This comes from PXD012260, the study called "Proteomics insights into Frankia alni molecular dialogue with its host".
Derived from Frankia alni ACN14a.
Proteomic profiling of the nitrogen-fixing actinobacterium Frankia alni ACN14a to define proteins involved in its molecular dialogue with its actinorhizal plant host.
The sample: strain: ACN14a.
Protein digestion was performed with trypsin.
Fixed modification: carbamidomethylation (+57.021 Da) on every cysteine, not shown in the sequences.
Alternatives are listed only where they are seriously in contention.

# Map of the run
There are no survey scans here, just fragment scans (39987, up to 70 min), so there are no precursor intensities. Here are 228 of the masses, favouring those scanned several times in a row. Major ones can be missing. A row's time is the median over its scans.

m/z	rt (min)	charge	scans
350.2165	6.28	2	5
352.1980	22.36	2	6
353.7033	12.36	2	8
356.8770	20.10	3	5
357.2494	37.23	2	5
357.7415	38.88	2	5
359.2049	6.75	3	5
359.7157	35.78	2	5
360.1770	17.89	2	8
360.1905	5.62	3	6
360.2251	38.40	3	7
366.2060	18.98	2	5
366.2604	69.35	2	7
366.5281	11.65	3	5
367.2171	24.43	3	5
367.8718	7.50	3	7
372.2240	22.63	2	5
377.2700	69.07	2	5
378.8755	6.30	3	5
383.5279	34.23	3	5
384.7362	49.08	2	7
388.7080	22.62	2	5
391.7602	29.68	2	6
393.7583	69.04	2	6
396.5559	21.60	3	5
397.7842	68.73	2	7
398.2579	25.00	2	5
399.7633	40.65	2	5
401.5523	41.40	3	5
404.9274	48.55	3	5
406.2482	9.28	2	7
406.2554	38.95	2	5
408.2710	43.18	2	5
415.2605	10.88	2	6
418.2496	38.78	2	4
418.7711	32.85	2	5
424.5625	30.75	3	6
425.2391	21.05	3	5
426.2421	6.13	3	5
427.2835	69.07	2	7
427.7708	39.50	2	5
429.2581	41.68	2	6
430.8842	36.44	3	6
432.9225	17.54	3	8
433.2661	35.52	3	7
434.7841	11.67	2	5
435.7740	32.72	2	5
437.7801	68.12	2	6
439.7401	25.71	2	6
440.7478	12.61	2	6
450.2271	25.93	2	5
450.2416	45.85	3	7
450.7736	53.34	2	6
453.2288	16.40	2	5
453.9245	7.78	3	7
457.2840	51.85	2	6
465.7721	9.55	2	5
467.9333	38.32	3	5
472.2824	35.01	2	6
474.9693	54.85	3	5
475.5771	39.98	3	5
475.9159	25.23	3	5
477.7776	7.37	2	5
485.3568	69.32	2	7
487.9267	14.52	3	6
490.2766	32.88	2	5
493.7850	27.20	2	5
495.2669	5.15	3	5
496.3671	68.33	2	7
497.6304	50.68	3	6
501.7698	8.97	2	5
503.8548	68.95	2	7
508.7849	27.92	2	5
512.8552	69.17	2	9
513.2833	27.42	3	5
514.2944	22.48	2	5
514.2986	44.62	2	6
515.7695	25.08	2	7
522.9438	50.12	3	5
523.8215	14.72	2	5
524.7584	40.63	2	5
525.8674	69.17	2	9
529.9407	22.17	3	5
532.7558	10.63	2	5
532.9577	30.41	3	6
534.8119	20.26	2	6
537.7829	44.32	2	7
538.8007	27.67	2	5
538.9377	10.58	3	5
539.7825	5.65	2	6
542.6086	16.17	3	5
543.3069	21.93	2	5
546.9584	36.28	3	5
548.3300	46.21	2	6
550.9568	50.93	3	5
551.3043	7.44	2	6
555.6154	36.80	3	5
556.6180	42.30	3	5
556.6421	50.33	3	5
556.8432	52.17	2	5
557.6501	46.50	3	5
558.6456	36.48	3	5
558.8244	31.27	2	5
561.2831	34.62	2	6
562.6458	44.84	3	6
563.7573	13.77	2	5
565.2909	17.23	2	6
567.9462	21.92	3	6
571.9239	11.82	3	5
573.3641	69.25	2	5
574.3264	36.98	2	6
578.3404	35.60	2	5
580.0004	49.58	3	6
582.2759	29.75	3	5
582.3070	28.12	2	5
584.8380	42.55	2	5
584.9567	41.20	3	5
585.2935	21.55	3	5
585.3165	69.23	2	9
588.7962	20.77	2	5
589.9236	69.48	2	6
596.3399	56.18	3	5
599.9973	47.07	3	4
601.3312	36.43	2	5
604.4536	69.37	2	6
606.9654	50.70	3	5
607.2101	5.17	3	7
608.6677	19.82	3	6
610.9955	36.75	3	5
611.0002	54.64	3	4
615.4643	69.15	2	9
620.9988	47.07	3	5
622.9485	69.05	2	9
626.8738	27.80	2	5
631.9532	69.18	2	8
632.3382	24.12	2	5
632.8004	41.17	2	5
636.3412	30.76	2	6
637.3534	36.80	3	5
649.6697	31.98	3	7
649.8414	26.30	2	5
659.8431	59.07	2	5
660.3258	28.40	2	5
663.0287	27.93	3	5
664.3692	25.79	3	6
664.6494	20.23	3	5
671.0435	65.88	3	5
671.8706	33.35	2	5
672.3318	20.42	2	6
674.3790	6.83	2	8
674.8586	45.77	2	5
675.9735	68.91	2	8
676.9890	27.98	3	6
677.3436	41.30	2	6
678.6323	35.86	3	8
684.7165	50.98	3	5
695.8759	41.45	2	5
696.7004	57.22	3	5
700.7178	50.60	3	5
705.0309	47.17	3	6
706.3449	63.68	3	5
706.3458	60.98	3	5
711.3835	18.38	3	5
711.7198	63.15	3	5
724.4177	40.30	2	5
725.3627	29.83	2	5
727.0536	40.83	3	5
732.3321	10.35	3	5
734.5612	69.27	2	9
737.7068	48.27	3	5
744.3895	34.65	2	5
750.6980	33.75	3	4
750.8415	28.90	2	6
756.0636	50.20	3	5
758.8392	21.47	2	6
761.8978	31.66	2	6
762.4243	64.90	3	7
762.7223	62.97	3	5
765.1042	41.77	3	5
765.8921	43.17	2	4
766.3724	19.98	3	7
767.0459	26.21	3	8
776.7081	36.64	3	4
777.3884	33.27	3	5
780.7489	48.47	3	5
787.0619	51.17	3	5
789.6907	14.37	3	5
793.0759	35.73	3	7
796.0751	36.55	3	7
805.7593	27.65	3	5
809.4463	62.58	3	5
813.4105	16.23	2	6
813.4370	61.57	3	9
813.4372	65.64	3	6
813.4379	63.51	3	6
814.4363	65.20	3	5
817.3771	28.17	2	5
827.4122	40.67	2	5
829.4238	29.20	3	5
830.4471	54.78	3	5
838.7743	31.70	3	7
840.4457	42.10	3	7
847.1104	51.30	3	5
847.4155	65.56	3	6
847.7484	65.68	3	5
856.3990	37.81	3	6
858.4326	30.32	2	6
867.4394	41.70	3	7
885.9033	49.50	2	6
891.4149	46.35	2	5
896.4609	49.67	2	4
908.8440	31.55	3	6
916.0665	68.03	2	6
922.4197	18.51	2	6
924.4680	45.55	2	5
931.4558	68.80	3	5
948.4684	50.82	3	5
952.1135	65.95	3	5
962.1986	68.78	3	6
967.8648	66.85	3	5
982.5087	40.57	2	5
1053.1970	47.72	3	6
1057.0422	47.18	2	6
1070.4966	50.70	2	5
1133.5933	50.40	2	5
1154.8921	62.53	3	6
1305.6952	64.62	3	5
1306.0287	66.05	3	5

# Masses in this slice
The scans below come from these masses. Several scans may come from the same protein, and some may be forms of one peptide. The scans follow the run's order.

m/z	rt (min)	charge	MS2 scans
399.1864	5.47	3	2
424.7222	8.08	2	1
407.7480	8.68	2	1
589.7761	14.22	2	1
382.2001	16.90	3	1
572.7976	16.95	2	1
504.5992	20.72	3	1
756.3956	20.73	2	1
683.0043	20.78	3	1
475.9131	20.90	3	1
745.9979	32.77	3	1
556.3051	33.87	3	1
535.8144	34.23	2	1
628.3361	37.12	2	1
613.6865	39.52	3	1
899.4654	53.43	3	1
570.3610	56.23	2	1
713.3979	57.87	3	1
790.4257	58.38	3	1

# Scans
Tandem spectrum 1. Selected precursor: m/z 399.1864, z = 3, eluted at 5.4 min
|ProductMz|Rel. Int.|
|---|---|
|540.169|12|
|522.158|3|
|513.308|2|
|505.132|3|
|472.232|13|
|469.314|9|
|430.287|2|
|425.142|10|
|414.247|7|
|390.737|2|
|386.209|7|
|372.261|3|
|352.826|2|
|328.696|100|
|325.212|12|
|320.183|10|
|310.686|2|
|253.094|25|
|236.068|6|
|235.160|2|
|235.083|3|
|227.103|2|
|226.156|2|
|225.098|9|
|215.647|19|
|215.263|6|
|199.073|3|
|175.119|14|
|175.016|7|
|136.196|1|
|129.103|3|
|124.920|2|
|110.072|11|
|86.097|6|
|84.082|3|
Sequence: DHGDDPEVRR (prob. 99%)
Fragment matches: {"175.119": "y1 +R", "430.287": "y3 +VR", "215.647": "y3^2", "328.696": "y5^2 +PE", "386.209": "y6^2 +D", "472.232": "y8^2 +GD", "253.094": "b2 +DH", "425.142": "b4 +GD", "540.169": "b5 +D", "320.183": "y5-NH3^2", "235.083": "b2-H2O", "522.158": "b5-H2O", "225.098": "a2", "227.103": "int(PE)", "110.072": "Imm-H"}

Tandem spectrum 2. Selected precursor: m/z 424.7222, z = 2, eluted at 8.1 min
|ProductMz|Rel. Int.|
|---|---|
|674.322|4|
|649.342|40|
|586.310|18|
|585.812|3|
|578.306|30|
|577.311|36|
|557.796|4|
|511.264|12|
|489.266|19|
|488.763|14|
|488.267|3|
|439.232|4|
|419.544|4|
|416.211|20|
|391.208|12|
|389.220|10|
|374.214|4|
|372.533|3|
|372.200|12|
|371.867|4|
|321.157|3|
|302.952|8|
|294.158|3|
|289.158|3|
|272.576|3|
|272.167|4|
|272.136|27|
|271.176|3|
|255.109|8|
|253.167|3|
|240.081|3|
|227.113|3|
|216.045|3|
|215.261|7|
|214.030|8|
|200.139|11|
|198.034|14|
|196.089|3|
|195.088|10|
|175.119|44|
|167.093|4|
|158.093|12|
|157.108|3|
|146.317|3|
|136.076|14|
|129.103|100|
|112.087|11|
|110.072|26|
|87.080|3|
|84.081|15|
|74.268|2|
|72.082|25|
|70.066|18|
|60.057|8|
Sequence: RDPAAYR (prob. 80%)
Fragment matches: {"175.119": "y1 +R", "577.311": "y5", "289.158": "y5^2", "272.136": "b2 +RD", "511.264": "b5 +PAA", "674.322": "b6 +Y", "157.108": "y1-H2O", "158.093": "y1-NH3", "321.157": "y2-NH3", "391.208": "y3-H2O", "255.109": "b2-NH3", "416.211": "parent-NH3^2", "70.066": "Imm-P", "112.087": "Imm-R-NH3", "136.076": "Imm-Y"}
Likely also present: AKAGFQAR (2+, m/z 424.74): b2 200.139, b3 271.176, y3 374.214, y5 578.306, y6 649.342

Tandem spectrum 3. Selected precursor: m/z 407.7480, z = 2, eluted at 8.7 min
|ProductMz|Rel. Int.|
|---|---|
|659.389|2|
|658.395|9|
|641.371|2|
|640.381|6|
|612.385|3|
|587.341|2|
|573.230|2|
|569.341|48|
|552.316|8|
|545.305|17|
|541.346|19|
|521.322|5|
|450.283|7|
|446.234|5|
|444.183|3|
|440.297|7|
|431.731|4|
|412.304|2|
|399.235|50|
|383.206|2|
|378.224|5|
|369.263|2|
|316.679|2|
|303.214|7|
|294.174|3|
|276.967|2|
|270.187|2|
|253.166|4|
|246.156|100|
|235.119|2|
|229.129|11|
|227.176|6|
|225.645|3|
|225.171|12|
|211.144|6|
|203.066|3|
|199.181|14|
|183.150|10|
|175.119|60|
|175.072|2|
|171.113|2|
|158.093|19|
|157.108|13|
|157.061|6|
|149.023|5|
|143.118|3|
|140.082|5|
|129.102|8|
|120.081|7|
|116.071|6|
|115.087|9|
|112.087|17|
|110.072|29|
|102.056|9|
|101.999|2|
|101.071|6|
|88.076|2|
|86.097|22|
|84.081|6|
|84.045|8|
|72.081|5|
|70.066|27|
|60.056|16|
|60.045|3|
Sequence: RIVAEAR (prob. 99%)
Fragment matches: {"175.119": "y1 +R", "246.156": "y2 +A", "446.234": "y4 +AE", "545.305": "y5 +V", "658.395": "y6 +I", "270.187": "b2 +RI", "369.263": "b3 +V", "440.297": "b4 +A", "569.341": "b5 +E", "640.381": "b6 +A", "157.108": "y1-H2O", "158.093": "y1-NH3", "229.129": "y2-NH3", "641.371": "y6-NH3", "253.166": "b2-NH3", "552.316": "b5-NH3", "412.304": "a4", "541.346": "a5", "612.385": "a6", "399.235": "parent-NH3^2", "143.118": "int(VA-CO)", "171.113": "int(VA)", "72.081": "Imm-V", "84.045": "Imm-E-H2O", "86.097": "Imm-L/I", "102.056": "Imm-E", "112.087": "Imm-R-NH3"}
Likely also present: GDRDEQAFKR (3+, m/z 407.87): y2 303.214, b4 444.183, y3 450.283, y4 521.322, b5 573.230

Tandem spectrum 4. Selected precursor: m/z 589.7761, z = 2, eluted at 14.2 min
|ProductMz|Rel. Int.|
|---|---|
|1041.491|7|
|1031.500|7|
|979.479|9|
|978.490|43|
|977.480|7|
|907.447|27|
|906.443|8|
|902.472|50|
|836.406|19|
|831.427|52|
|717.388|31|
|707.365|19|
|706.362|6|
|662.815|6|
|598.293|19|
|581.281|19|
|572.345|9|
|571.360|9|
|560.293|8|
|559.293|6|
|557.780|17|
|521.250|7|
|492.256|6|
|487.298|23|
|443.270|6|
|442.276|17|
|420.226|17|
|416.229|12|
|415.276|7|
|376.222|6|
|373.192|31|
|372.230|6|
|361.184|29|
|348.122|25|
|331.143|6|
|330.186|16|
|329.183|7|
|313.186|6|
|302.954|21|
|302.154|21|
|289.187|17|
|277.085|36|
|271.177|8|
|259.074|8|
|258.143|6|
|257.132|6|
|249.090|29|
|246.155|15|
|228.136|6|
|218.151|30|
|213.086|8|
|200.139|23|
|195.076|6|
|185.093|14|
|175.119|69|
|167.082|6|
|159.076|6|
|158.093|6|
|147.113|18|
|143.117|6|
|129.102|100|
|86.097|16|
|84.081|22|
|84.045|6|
Sequence: M(+15.99)EANETAAVAR (prob. 99%)
Fragment matches: {"175.119": "y1 +R", "246.155": "y2 +A", "487.298": "y5 +AAV", "717.388": "y7 +ET", "831.427": "y8 +N", "902.472": "y9 +A", "1031.500": "y10 +E", "277.085": "b2 +M(+15.99)E", "348.122": "b3 +A", "158.093": "y1-NH3", "213.086": "b2-CH4SO", "259.074": "b2-H2O", "249.090": "a2", "557.780": "parent-CH4SO^2", "313.186": "int(AAVA)", "84.045": "Imm-E-H2O"}

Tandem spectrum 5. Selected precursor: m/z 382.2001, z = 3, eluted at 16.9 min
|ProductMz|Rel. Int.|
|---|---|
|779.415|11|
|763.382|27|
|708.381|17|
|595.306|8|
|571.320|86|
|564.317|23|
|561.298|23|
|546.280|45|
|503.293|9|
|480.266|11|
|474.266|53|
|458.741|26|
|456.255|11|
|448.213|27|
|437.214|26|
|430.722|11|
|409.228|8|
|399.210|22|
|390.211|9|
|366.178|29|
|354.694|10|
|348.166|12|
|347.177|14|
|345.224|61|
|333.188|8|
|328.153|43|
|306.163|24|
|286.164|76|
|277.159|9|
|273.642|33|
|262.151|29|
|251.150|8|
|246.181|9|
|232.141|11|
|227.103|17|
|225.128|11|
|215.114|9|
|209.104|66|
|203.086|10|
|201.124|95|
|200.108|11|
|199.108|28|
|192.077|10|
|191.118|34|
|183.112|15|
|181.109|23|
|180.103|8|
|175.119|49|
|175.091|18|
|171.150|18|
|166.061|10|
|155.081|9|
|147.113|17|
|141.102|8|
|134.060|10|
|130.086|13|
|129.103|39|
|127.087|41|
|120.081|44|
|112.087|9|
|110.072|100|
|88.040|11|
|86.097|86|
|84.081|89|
Sequence: DLHAHPELGR (prob. 99%)
Fragment matches: {"175.119": "y1 +R", "232.141": "y2 +G", "345.224": "y3 +L", "474.266": "y4 +E", "571.320": "y5 +P", "286.164": "y5^2", "708.381": "y6 +H", "354.694": "y6^2", "779.415": "y7 +A", "390.211": "y7^2", "458.741": "y8^2 +H", "306.163": "y8^3", "366.178": "b3 +DLH", "437.214": "b4 +A", "215.114": "y2-NH3", "456.255": "y4-H2O", "277.159": "y5-H2O^2", "348.166": "b3-H2O", "88.040": "a1", "201.124": "a2", "181.109": "int(HA-CO)", "199.108": "int(PE-CO)", "209.104": "int(HA)", "227.103": "int(PE)", "251.150": "int(LH)", "86.097": "Imm-L/I", "110.072": "Imm-H", "112.087": "Imm-R-NH3"}

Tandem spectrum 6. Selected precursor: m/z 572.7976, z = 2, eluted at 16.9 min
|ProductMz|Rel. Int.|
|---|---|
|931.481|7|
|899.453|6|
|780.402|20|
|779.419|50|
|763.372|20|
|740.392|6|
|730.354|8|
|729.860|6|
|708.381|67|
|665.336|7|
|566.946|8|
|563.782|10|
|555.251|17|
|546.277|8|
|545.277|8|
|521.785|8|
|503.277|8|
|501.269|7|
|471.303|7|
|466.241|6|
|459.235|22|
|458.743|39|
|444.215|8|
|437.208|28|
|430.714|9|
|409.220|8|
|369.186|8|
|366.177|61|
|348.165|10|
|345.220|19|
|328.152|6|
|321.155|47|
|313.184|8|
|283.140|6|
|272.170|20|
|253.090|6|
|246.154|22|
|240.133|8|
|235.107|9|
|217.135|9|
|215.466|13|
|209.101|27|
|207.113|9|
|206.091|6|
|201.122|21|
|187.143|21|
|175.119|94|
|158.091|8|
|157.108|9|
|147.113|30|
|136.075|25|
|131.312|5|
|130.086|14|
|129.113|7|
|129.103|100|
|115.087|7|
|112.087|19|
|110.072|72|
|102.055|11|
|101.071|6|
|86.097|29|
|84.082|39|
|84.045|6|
The same neutral mass as scan 5, at another charge and at about the same time. The peaks in common include scan 5's b3, b4, y1, y3, y6, y7 and y8^2.
Sequence: DLHAHPELGR (prob. 95%)
Fragment matches: {"175.119": "y1 +R", "345.220": "y3 +LG", "708.381": "y6 +HPE", "779.419": "y7 +A", "458.743": "y8^2 +H", "366.177": "b3 +DLH", "437.208": "b4 +A", "157.108": "y1-H2O", "158.091": "y1-NH3", "899.453": "y8-NH3", "348.165": "b3-H2O", "201.122": "a2", "409.220": "a4", "209.101": "int(HA)", "84.045": "Imm-E-H2O", "86.097": "Imm-L/I", "102.055": "Imm-E", "110.072": "Imm-H", "112.087": "Imm-R-NH3", "129.113": "Imm-R"}

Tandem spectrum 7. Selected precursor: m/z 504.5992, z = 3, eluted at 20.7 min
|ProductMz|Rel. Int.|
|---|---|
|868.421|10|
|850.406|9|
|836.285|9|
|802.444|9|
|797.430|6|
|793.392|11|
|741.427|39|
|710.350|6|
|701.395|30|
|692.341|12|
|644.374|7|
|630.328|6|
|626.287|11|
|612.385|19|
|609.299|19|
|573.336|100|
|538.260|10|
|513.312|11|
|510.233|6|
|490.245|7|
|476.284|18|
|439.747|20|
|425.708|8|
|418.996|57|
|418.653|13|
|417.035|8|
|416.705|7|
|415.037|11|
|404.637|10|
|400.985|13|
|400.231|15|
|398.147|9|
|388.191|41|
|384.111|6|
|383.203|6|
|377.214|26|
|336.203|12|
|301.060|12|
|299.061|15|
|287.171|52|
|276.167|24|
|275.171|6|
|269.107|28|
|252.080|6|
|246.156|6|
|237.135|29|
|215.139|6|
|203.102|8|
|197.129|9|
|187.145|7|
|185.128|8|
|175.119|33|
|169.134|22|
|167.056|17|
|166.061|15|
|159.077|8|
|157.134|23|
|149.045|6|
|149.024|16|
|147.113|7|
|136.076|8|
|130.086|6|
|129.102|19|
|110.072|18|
Sequence: VHVSDATTGAPVTTR (prob. 99%)
Fragment matches: {"175.119": "y1 +R", "276.167": "y2 +T", "377.214": "y3 +T", "476.284": "y4 +V", "573.336": "y5 +P", "287.171": "y5^2", "644.374": "y6 +A", "701.395": "y7 +G", "802.444": "y8 +T", "237.135": "b2 +VH", "336.203": "b3 +V", "538.260": "b5 +SD", "609.299": "b6 +A", "710.350": "b7 +T", "868.421": "b9 +TG", "692.341": "b7-H2O", "793.392": "b8-H2O", "850.406": "b9-H2O", "425.708": "b9-H2O^2", "159.077": "int(TG)", "169.134": "int(PV-CO)", "197.129": "int(PV)", "203.102": "int(TT)", "110.072": "Imm-H"}

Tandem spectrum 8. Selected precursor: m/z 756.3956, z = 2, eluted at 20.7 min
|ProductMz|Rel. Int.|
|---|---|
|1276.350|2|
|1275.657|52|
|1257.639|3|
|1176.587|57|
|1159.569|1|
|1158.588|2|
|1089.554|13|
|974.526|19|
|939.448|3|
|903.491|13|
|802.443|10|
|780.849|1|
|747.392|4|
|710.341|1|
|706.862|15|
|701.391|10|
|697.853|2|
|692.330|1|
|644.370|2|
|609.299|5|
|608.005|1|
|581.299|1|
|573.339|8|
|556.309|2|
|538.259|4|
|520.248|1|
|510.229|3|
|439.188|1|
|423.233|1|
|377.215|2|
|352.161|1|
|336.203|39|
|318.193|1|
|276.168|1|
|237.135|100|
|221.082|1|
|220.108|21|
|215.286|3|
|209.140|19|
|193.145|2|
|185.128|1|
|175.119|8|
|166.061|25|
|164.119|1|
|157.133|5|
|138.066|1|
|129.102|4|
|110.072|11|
Same neutral mass as scan 7, in a different charge state and at about the same time. The peaks in common include scan 7's b7, y1, y2, y3, y5, y6, y7 and y8.
Sequence: VHVSDATTGAPVTTR (prob. 99%)
Fragment matches: {"175.119": "y1 +R", "276.168": "y2 +T", "377.215": "y3 +T", "573.339": "y5 +PV", "644.370": "y6 +A", "701.391": "y7 +G", "802.443": "y8 +T", "903.491": "y9 +T", "974.526": "y10 +A", "1089.554": "y11 +D", "1176.587": "y12 +S", "1275.657": "y13 +V", "706.862": "y14^2 +H", "237.135": "b2 +VH", "336.203": "b3 +V", "423.233": "b4 +S", "538.259": "b5 +D", "609.299": "b6 +A", "710.341": "b7 +T", "939.448": "b10 +TGA", "556.309": "y5-NH3", "1159.569": "y12-NH3", "1257.639": "y13-H2O", "697.853": "y14-H2O^2", "318.193": "b3-H2O", "520.248": "b5-H2O", "692.330": "b7-H2O", "209.140": "a2", "747.392": "parent-H2O^2", "110.072": "Imm-H"}

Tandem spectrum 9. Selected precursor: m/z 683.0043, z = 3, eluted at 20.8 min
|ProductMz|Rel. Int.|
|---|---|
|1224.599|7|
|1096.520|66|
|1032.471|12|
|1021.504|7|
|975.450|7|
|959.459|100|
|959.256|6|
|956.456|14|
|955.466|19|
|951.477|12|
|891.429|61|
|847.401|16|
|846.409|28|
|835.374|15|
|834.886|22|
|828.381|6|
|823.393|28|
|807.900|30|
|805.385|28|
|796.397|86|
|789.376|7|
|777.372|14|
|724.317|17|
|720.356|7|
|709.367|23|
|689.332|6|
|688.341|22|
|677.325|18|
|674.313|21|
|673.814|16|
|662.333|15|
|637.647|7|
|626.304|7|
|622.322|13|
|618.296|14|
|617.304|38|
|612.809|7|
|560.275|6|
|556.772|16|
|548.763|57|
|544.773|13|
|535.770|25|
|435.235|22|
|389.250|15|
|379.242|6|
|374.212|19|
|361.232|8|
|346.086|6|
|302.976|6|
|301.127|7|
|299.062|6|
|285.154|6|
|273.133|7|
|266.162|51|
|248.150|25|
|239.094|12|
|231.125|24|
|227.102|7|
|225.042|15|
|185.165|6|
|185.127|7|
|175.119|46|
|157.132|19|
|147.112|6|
Sequence: HKIDDDVKHYSSGQYVR (prob. 99%)
Fragment matches: {"175.119": "y1 +R", "622.322": "y5", "709.367": "y6 +S", "796.397": "y7 +S", "959.459": "y8 +Y", "1096.520": "y9 +H", "548.763": "y9^2", "1224.599": "y10 +K", "612.809": "y10^2", "662.333": "y11^2 +V", "777.372": "y13^2 +DD", "834.886": "y14^2 +D", "891.429": "y15^2 +I", "955.466": "y16^2 +K", "266.162": "b2 +HK", "379.242": "b3 +I", "724.317": "b6 +DDD", "823.393": "b7 +V", "951.477": "b8 +K", "544.773": "b9^2 +H", "626.304": "b10^2 +Y", "248.150": "b2-H2O", "361.232": "b3-H2O", "805.385": "b7-H2O", "535.770": "b9-H2O^2", "617.304": "b10-H2O^2", "677.325": "parent-NH3^3", "273.133": "int(HY-CO)", "301.127": "int(HY)", "346.086": "int(DDD)"}

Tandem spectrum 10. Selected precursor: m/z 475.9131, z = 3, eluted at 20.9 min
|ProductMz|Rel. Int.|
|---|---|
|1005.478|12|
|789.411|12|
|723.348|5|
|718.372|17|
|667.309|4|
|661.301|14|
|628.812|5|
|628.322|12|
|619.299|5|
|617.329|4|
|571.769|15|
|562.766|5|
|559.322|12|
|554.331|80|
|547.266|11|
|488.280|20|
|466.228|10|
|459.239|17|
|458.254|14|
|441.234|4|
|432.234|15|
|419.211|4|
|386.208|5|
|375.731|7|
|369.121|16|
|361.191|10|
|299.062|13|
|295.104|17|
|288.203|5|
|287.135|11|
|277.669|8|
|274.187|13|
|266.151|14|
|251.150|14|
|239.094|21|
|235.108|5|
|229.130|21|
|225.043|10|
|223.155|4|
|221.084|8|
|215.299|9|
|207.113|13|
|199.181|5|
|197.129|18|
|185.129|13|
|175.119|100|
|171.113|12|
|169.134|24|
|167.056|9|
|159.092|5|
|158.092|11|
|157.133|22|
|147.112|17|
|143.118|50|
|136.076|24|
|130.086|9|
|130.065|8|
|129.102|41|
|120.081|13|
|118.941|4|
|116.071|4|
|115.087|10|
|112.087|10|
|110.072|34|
Sequence: GILHSEKNDAWR (prob. 99%)
Fragment matches: {"175.119": "y1 +R", "361.191": "y2 +W", "432.234": "y3 +A", "547.266": "y4 +D", "661.301": "y5 +N", "789.411": "y6 +K", "1005.478": "y8 +SE", "571.769": "y9^2 +H", "628.322": "y10^2 +L", "419.211": "y10^3", "171.113": "b2 +GI", "158.092": "y1-NH3", "562.766": "y9-H2O^2", "619.299": "y10-H2O^2", "143.118": "a2", "110.072": "Imm-H", "112.087": "Imm-R-NH3", "159.092": "Imm-W"}

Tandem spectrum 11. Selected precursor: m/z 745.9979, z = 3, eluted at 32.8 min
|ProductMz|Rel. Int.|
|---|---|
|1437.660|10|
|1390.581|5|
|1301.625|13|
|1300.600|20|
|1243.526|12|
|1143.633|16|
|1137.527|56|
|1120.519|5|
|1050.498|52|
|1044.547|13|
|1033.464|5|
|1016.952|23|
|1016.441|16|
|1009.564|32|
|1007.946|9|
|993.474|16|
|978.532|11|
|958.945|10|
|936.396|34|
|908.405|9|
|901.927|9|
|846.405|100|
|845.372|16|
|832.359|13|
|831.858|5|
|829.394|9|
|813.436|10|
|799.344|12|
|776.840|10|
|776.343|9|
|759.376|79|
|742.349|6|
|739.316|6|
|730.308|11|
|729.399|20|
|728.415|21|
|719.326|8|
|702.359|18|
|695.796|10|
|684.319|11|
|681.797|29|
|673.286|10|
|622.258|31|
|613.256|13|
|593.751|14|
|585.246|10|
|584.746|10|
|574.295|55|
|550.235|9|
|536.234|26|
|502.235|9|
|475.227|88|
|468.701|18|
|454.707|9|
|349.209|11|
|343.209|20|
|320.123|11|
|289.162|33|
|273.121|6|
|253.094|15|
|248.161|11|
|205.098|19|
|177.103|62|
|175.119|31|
Sequence: GFDNLHDHYSGFSGQVGENR (prob. 99%)
Fragment matches: {"175.119": "y1 +R", "289.162": "y2 +N", "475.227": "y4 +GE", "574.295": "y5 +V", "702.359": "y6 +Q", "759.376": "y7 +G", "846.405": "y8 +S", "993.474": "y9 +F", "1050.498": "y10 +G", "1137.527": "y11 +S", "1300.600": "y12 +Y", "1437.660": "y13 +H", "719.326": "y13^2", "776.840": "y14^2 +D", "845.372": "y15^2 +H", "901.927": "y16^2 +L", "958.945": "y17^2 +N", "1016.441": "y18^2 +D", "205.098": "b2 +GF", "320.123": "b3 +D", "684.319": "b6 +NLH", "799.344": "b7 +D", "936.396": "b8 +H", "468.701": "b8^2", "550.235": "b9^2 +Y", "593.751": "b10^2 +S", "1243.526": "b11 +G", "622.258": "b11^2", "1390.581": "b12 +F", "695.796": "b12^2", "739.316": "b13^2 +S", "831.858": "b15^2 +GQ", "742.349": "y7-NH3", "829.394": "y8-NH3", "1033.464": "y10-NH3", "1120.519": "y11-NH3", "1007.946": "y18-NH3^2", "584.746": "b10-H2O^2", "585.246": "b10-NH3^2", "613.256": "b11-H2O^2", "730.308": "b13-H2O^2", "177.103": "a2", "908.405": "a8", "253.094": "int(HD)", "273.121": "int(SGQ)", "1016.952": "y18^2+i"}

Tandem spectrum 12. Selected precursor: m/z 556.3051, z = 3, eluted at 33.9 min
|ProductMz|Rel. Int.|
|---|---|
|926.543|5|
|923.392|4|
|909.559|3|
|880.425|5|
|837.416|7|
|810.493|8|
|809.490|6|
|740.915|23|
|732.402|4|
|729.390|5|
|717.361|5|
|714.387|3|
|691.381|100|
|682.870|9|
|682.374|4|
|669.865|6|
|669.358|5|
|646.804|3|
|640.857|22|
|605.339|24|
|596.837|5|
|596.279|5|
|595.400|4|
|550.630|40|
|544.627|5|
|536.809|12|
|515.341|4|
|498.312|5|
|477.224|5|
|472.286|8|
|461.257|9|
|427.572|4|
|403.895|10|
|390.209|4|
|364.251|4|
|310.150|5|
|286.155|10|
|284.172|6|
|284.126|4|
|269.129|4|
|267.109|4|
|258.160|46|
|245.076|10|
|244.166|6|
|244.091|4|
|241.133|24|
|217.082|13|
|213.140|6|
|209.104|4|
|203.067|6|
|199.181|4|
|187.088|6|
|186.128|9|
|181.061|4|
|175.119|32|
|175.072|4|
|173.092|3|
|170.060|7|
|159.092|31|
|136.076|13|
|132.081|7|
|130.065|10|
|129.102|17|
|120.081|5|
Sequence: WVTAHESELVALRR (prob. 99%)
Fragment matches: {"175.119": "y1 +R", "515.341": "y4 +ALR", "364.251": "y6^2 +LV", "472.286": "y8^2 +SE", "536.809": "y9^2 +E", "605.339": "y10^2 +H", "640.857": "y11^2 +A", "427.572": "y11^3", "691.381": "y12^2 +T", "461.257": "y12^3", "740.915": "y13^2 +V", "286.155": "b2 +WV", "498.312": "y4-NH3", "926.543": "y8-NH3", "682.374": "y12-H2O^2", "682.870": "y12-NH3^2", "732.402": "y13-NH3^2", "258.160": "a2", "550.630": "parent-NH3^3", "173.092": "int(TA)", "209.104": "int(AH)", "217.082": "int(ES)", "267.109": "int(HE)", "310.150": "int(TAH)", "159.092": "Imm-W"}

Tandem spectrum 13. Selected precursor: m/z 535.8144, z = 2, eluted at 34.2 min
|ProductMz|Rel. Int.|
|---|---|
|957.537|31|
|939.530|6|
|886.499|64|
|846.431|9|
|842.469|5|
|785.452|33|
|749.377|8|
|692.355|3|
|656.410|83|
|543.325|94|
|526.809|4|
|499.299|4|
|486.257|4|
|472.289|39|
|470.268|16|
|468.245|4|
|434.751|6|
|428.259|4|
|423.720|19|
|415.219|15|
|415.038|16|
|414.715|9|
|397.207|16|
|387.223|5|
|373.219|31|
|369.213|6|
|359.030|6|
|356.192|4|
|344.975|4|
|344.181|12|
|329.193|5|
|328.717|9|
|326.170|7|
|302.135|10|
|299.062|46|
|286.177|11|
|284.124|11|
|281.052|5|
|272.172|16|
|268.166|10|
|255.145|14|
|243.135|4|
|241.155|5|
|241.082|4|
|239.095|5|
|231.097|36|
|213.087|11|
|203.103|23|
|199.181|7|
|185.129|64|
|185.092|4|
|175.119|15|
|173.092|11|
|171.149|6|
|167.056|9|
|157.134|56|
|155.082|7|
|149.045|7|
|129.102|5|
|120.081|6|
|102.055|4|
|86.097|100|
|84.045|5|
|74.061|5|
Sequence: IATELAVTPR (prob. 99%)
Fragment matches: {"175.119": "y1 +R", "272.172": "y2 +P", "373.219": "y3 +T", "472.289": "y4 +V", "543.325": "y5 +A", "656.410": "y6 +L", "785.452": "y7 +E", "886.499": "y8 +T", "957.537": "y9 +A", "185.129": "b2 +IA", "286.177": "b3 +T", "415.219": "b4 +E", "255.145": "y2-NH3", "356.192": "y3-NH3", "434.751": "y8-H2O^2", "939.530": "y9-H2O", "470.268": "y9-H2O^2", "268.166": "b3-H2O", "397.207": "b4-H2O", "157.134": "a2", "387.223": "a4", "526.809": "parent-H2O^2", "155.082": "int(AT-H2O)", "173.092": "int(AT)", "203.103": "int(TE-CO)", "213.087": "int(TE-H2O)", "231.097": "int(TE)", "243.135": "int(EL)", "284.124": "int(ATE-H2O)", "302.135": "int(ATE)", "326.170": "int(TEL-H2O)", "344.181": "int(TEL)", "369.213": "int(AVTP)", "74.061": "Imm-T", "84.045": "Imm-E-H2O", "86.097": "Imm-L/I", "102.055": "Imm-E"}

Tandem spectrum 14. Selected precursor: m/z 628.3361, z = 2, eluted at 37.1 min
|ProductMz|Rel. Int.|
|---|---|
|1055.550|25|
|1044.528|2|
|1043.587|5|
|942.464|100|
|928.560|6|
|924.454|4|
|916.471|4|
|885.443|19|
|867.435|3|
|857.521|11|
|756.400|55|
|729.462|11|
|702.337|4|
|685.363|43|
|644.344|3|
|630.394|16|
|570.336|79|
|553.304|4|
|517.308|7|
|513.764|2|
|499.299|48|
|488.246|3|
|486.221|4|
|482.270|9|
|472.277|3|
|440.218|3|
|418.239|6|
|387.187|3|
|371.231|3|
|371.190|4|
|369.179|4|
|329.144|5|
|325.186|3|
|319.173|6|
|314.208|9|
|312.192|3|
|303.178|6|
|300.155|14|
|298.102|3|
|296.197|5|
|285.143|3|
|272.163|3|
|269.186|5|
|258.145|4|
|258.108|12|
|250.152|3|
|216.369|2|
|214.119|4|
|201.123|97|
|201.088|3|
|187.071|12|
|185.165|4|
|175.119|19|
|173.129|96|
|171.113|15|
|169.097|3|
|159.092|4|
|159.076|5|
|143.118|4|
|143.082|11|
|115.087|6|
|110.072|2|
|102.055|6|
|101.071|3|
Sequence: SLLGEADAPVQR (prob. 99%)
Fragment matches: {"175.119": "y1 +R", "303.178": "y2 +Q", "499.299": "y4 +PV", "570.336": "y5 +A", "685.363": "y6 +D", "756.400": "y7 +A", "885.443": "y8 +E", "942.464": "y9 +G", "1055.550": "y10 +L", "201.123": "b2 +SL", "314.208": "b3 +L", "371.231": "b4 +G", "867.435": "y8-H2O", "924.454": "y9-H2O", "296.197": "b3-H2O", "553.304": "b6-H2O", "173.129": "a2", "143.118": "int(LG-CO)", "159.076": "int(GE-CO)", "169.097": "int(AP)", "171.113": "int(LG)", "187.071": "int(GE)", "201.088": "int(EA)", "258.108": "int(GEA)", "300.155": "int(LGE)", "325.186": "int(PVQ)", "371.190": "int(LGEA)", "101.071": "Imm-Q", "102.055": "Imm-E"}
Likely also present: AAADAQVLVVGSR (2+, m/z 628.85): b2 143.082, b3 214.119, y3 319.173, b4 329.144, y4 418.239, y5 517.308, y6 630.394, y7 729.462, y8 857.521, y9 928.560, y10 1043.587

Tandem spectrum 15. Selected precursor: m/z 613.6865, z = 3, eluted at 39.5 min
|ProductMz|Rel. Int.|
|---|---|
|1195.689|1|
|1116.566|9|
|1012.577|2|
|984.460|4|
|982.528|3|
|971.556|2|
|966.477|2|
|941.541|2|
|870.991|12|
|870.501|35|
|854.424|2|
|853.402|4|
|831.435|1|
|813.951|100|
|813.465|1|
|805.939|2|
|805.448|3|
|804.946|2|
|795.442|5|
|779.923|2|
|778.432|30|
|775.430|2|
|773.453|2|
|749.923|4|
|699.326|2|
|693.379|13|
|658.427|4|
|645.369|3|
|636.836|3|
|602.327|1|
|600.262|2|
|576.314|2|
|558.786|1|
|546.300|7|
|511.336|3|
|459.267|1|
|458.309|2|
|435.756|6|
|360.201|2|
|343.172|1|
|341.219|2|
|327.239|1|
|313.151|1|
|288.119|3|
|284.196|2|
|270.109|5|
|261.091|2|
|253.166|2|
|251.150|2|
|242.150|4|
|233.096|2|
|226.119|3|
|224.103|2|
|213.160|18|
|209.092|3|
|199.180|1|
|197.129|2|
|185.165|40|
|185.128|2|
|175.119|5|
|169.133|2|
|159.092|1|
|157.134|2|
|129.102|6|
Sequence: VLAGILRPTSGEVSVQGR (prob. 99%)
Fragment matches: {"175.119": "y1 +R", "360.201": "y3 +QG", "459.267": "y4 +V", "546.300": "y5 +S", "645.369": "y6 +V", "831.435": "y8 +GE", "1116.566": "y11 +PTS", "558.786": "y11^2", "636.836": "y12^2 +R", "693.379": "y13^2 +L", "749.923": "y14^2 +I", "778.432": "y15^2 +G", "813.951": "y16^2 +A", "870.501": "y17^2 +L", "213.160": "b2 +VL", "284.196": "b3 +A", "341.219": "b4 +G", "343.172": "y3-NH3", "804.946": "y16-H2O^2", "185.165": "a2", "157.134": "int(LA-CO)", "185.128": "int(LA)", "242.150": "int(LAG)", "805.448": "y16-H2O^2+i"}

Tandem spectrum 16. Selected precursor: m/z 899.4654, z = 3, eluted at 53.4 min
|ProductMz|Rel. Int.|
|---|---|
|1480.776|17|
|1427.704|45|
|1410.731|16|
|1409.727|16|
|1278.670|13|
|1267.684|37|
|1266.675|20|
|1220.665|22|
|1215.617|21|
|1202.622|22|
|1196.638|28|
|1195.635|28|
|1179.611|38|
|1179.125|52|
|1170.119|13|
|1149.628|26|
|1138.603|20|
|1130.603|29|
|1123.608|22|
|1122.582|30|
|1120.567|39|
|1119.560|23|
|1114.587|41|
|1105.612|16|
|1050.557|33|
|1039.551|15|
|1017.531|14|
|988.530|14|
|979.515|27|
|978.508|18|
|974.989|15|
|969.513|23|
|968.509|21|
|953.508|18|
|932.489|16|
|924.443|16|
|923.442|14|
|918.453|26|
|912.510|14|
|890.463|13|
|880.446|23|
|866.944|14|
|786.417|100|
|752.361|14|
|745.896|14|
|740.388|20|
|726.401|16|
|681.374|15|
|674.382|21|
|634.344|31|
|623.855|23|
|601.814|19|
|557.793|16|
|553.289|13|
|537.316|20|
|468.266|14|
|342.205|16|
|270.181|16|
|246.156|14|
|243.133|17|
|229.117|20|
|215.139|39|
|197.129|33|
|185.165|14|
Sequence: RFEELFGVSGPQADGLLKVDYEAR (prob. 60%)
Fragment matches: {"246.156": "y2 +AR", "752.361": "y6", "880.446": "y7 +K", "1278.670": "y11", "978.508": "b8"}

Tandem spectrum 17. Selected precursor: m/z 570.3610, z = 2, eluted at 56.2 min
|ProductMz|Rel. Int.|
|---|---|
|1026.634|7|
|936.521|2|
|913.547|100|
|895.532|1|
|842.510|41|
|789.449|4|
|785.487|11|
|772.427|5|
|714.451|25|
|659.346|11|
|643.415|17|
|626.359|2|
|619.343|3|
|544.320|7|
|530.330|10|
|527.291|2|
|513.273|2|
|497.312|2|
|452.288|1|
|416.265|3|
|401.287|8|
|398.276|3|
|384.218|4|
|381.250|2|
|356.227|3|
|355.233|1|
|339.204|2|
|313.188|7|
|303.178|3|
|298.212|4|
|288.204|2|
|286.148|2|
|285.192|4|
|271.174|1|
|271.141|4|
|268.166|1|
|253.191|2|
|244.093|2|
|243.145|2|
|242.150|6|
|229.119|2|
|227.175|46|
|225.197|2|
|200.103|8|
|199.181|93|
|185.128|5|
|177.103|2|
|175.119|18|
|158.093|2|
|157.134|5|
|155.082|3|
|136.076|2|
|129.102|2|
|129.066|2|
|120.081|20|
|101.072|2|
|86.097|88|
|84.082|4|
Sequence: LLAGAALELLR (prob. 99%)
Fragment matches: {"175.119": "y1 +R", "288.204": "y2 +L", "401.287": "y3 +L", "530.330": "y4 +E", "643.415": "y5 +L", "714.451": "y6 +A", "785.487": "y7 +A", "842.510": "y8 +G", "913.547": "y9 +A", "1026.634": "y10 +L", "227.175": "b2 +LL", "298.212": "b3 +A", "355.233": "b4 +G", "497.312": "b6 +AA", "158.093": "y1-NH3", "271.174": "y2-NH3", "895.532": "y9-H2O", "199.181": "a2", "101.072": "int(AG-CO)", "129.066": "int(AG)", "157.134": "int(LA-CO)", "185.128": "int(LA)", "200.103": "int(AGA)", "242.150": "int(LAG)", "271.141": "int(AGAA)", "313.188": "int(LAGA)", "86.097": "Imm-L/I"}

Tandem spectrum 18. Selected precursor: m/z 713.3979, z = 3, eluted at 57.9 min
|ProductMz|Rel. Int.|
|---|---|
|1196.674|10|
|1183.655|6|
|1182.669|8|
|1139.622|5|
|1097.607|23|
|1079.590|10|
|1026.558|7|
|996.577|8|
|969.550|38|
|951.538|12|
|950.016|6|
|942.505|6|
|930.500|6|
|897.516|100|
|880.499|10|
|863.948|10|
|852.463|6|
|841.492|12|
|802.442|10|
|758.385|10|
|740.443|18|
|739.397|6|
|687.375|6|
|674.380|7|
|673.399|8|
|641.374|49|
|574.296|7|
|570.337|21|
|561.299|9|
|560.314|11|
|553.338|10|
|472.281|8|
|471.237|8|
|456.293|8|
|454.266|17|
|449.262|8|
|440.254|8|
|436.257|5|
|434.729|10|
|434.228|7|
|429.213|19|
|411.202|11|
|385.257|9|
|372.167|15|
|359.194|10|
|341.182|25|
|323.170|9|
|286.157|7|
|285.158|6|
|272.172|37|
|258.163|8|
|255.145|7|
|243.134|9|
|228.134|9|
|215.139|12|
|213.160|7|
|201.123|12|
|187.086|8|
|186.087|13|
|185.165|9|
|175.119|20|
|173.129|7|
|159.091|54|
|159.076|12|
Sequence: SALSLVWGQVQAGTVANAIPR (prob. 99%)
Fragment matches: {"175.119": "y1 +R", "272.172": "y2 +P", "385.257": "y3 +I", "456.293": "y4 +A", "570.337": "y5 +N", "641.374": "y6 +A", "740.443": "y7 +V", "841.492": "y8 +T", "969.550": "y10 +AG", "1097.607": "y11 +Q", "1196.674": "y12 +V", "159.076": "b2 +SA", "359.194": "b4 +LS", "472.281": "b5 +L", "942.505": "b9", "255.145": "y2-NH3", "880.499": "y9-H2O", "951.538": "y10-H2O", "1079.590": "y11-H2O", "341.182": "b4-H2O", "454.266": "b5-H2O", "553.338": "b6-H2O", "173.129": "int(LS-CO)", "185.165": "int(LV-CO)", "186.087": "int(GQ)", "201.123": "int(LS)", "213.160": "int(LV)", "228.134": "int(QV)", "285.158": "int(GQV)", "286.157": "int(VW)", "372.167": "int(WGQ)", "471.237": "int(VWGQ)", "159.091": "Imm-W"}
Likely also present: LQETDRLVALAQELGSLGAR (3+, m/z 714.06): y6 560.314, y7 673.399, y8 802.442, y9 930.500, b9 1026.558

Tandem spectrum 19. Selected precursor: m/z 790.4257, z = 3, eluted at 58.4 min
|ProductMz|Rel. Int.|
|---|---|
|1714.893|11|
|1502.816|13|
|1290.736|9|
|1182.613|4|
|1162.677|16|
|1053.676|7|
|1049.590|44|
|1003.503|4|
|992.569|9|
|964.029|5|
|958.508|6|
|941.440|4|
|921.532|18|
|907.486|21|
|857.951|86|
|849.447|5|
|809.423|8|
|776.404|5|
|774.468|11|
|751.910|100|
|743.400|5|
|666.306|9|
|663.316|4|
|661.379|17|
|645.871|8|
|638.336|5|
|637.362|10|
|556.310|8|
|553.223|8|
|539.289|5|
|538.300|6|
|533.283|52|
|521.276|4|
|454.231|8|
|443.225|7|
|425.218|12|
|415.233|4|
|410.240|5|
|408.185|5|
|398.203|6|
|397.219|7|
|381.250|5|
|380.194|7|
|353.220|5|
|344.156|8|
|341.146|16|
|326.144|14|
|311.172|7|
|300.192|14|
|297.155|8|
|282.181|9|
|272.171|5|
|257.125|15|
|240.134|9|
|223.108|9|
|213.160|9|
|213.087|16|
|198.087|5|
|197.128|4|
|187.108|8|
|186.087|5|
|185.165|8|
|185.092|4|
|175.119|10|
Sequence: AGQSVLVPDPDQLGAFLKPFGGR (prob. 99%)
Fragment matches: {"175.119": "y1 +R", "533.283": "y5", "661.379": "y6 +K", "774.468": "y7 +L", "921.532": "y8 +F", "992.569": "y9 +A", "1049.590": "y10 +G", "1162.677": "y11 +L", "1290.736": "y12 +Q", "645.871": "y12^2", "1502.816": "y14 +PD", "751.910": "y14^2", "809.423": "y15^2 +D", "1714.893": "y16 +P", "857.951": "y16^2", "907.486": "y17^2 +V", "964.029": "y18^2 +L", "257.125": "b3 +AGQ", "344.156": "b4 +S", "443.225": "b5 +V", "556.310": "b6 +L", "743.400": "y14-NH3^2", "326.144": "b4-H2O", "425.218": "b5-H2O", "538.300": "b6-H2O", "539.289": "b6-NH3", "637.362": "b7-H2O", "849.447": "b9-H2O", "415.233": "a5", "185.092": "int(PD-CO)", "185.165": "int(VL-CO)", "186.087": "int(GQ)", "187.108": "int(SV)", "197.128": "int(VP)", "213.087": "int(PD)", "213.160": "int(VL)", "282.181": "int(SVL-H2O)", "300.192": "int(SVL)", "341.146": "int(PDQ)", "454.231": "int(PDQL)", "553.223": "int(PDPDQ)", "666.306": "int(PDPDQL)"}

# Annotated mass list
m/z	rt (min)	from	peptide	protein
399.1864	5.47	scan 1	DHGDDPEVRR	mtnC
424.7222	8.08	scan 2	RDPAAYR (uncertain)	mtnC, if the peptide is right
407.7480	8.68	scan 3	RIVAEAR	mtnC
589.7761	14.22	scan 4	M(+15.99)EANETAAVAR	Peptidase (Q0RRF3)
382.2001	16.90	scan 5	DLHAHPELGR	Peptidase (Q0RRF3)
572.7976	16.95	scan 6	DLHAHPELGR	Peptidase (Q0RRF3)
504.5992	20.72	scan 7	VHVSDATTGAPVTTR	ABC transporter ATP-binding protein (Partial match) (Q0RRC1)
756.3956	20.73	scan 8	VHVSDATTGAPVTTR	ABC transporter ATP-binding protein (Partial match) (Q0RRC1)
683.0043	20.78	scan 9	HKIDDDVKHYSSGQYVR	ABC transporter ATP-binding protein (Partial match) (Q0RRC1)
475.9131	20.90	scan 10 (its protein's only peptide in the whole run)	GILHSEKNDAWR	PIRIN-like protein (Q0RQ19) (rests on one peptide)
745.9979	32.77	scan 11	GFDNLHDHYSGFSGQVGENR	LytR family Transcriptional regulator (Q0RDZ7)
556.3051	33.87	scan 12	WVTAHESELVALRR	Peptidase (Q0RRF3)
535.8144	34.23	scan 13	IATELAVTPR	mtnC
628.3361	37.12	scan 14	SLLGEADAPVQR	mtnC
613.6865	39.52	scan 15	VLAGILRPTSGEVSVQGR	ABC transporter ATP-binding protein (Partial match) (Q0RRC1)
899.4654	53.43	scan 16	RFEELFGVSGPQADGLLKVDYEAR (uncertain)	ABC transporter ATP-binding protein (Partial match) (Q0RRC1), if the peptide is right
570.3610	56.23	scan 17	LLAGAALELLR	Peptidase (Q0RRF3)
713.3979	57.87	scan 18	SALSLVWGQVQAGTVANAIPR	Peptidase (Q0RRF3)
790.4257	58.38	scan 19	AGQSVLVPDPDQLGAFLKPFGGR	LytR family Transcriptional regulator (Q0RDZ7)

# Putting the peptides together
- Scans 1, 3, 13 and 14: 4 peptides of Enolase-phosphatase E1 (mtnC, Q0RQV6). These scans cover residues 43-70 and 175-184 of its 236 residues. Scan 2 may belong here too.
- Scans 4, 5, 6, 12, 17 and 18: 5 peptides of Peptidase (FRAAL1204, Q0RRF3). These scans cover residues 1-35, 241-261 and 389-399 of its 405 residues.
- Scans 7, 8, 9 and 15: 3 peptides of ABC transporter ATP-binding protein (Partial match) (FRAAL1238, Q0RRC1). These scans cover residues 197-214, 264-280 and 475-489 of its 516 residues. Scan 16 may belong here too.
- Scans 11 and 19: 2 peptides of LytR family Transcriptional regulator (FRAAL5686, Q0RDZ7). These scans cover residues 262-281 and 381-403 of its 458 residues.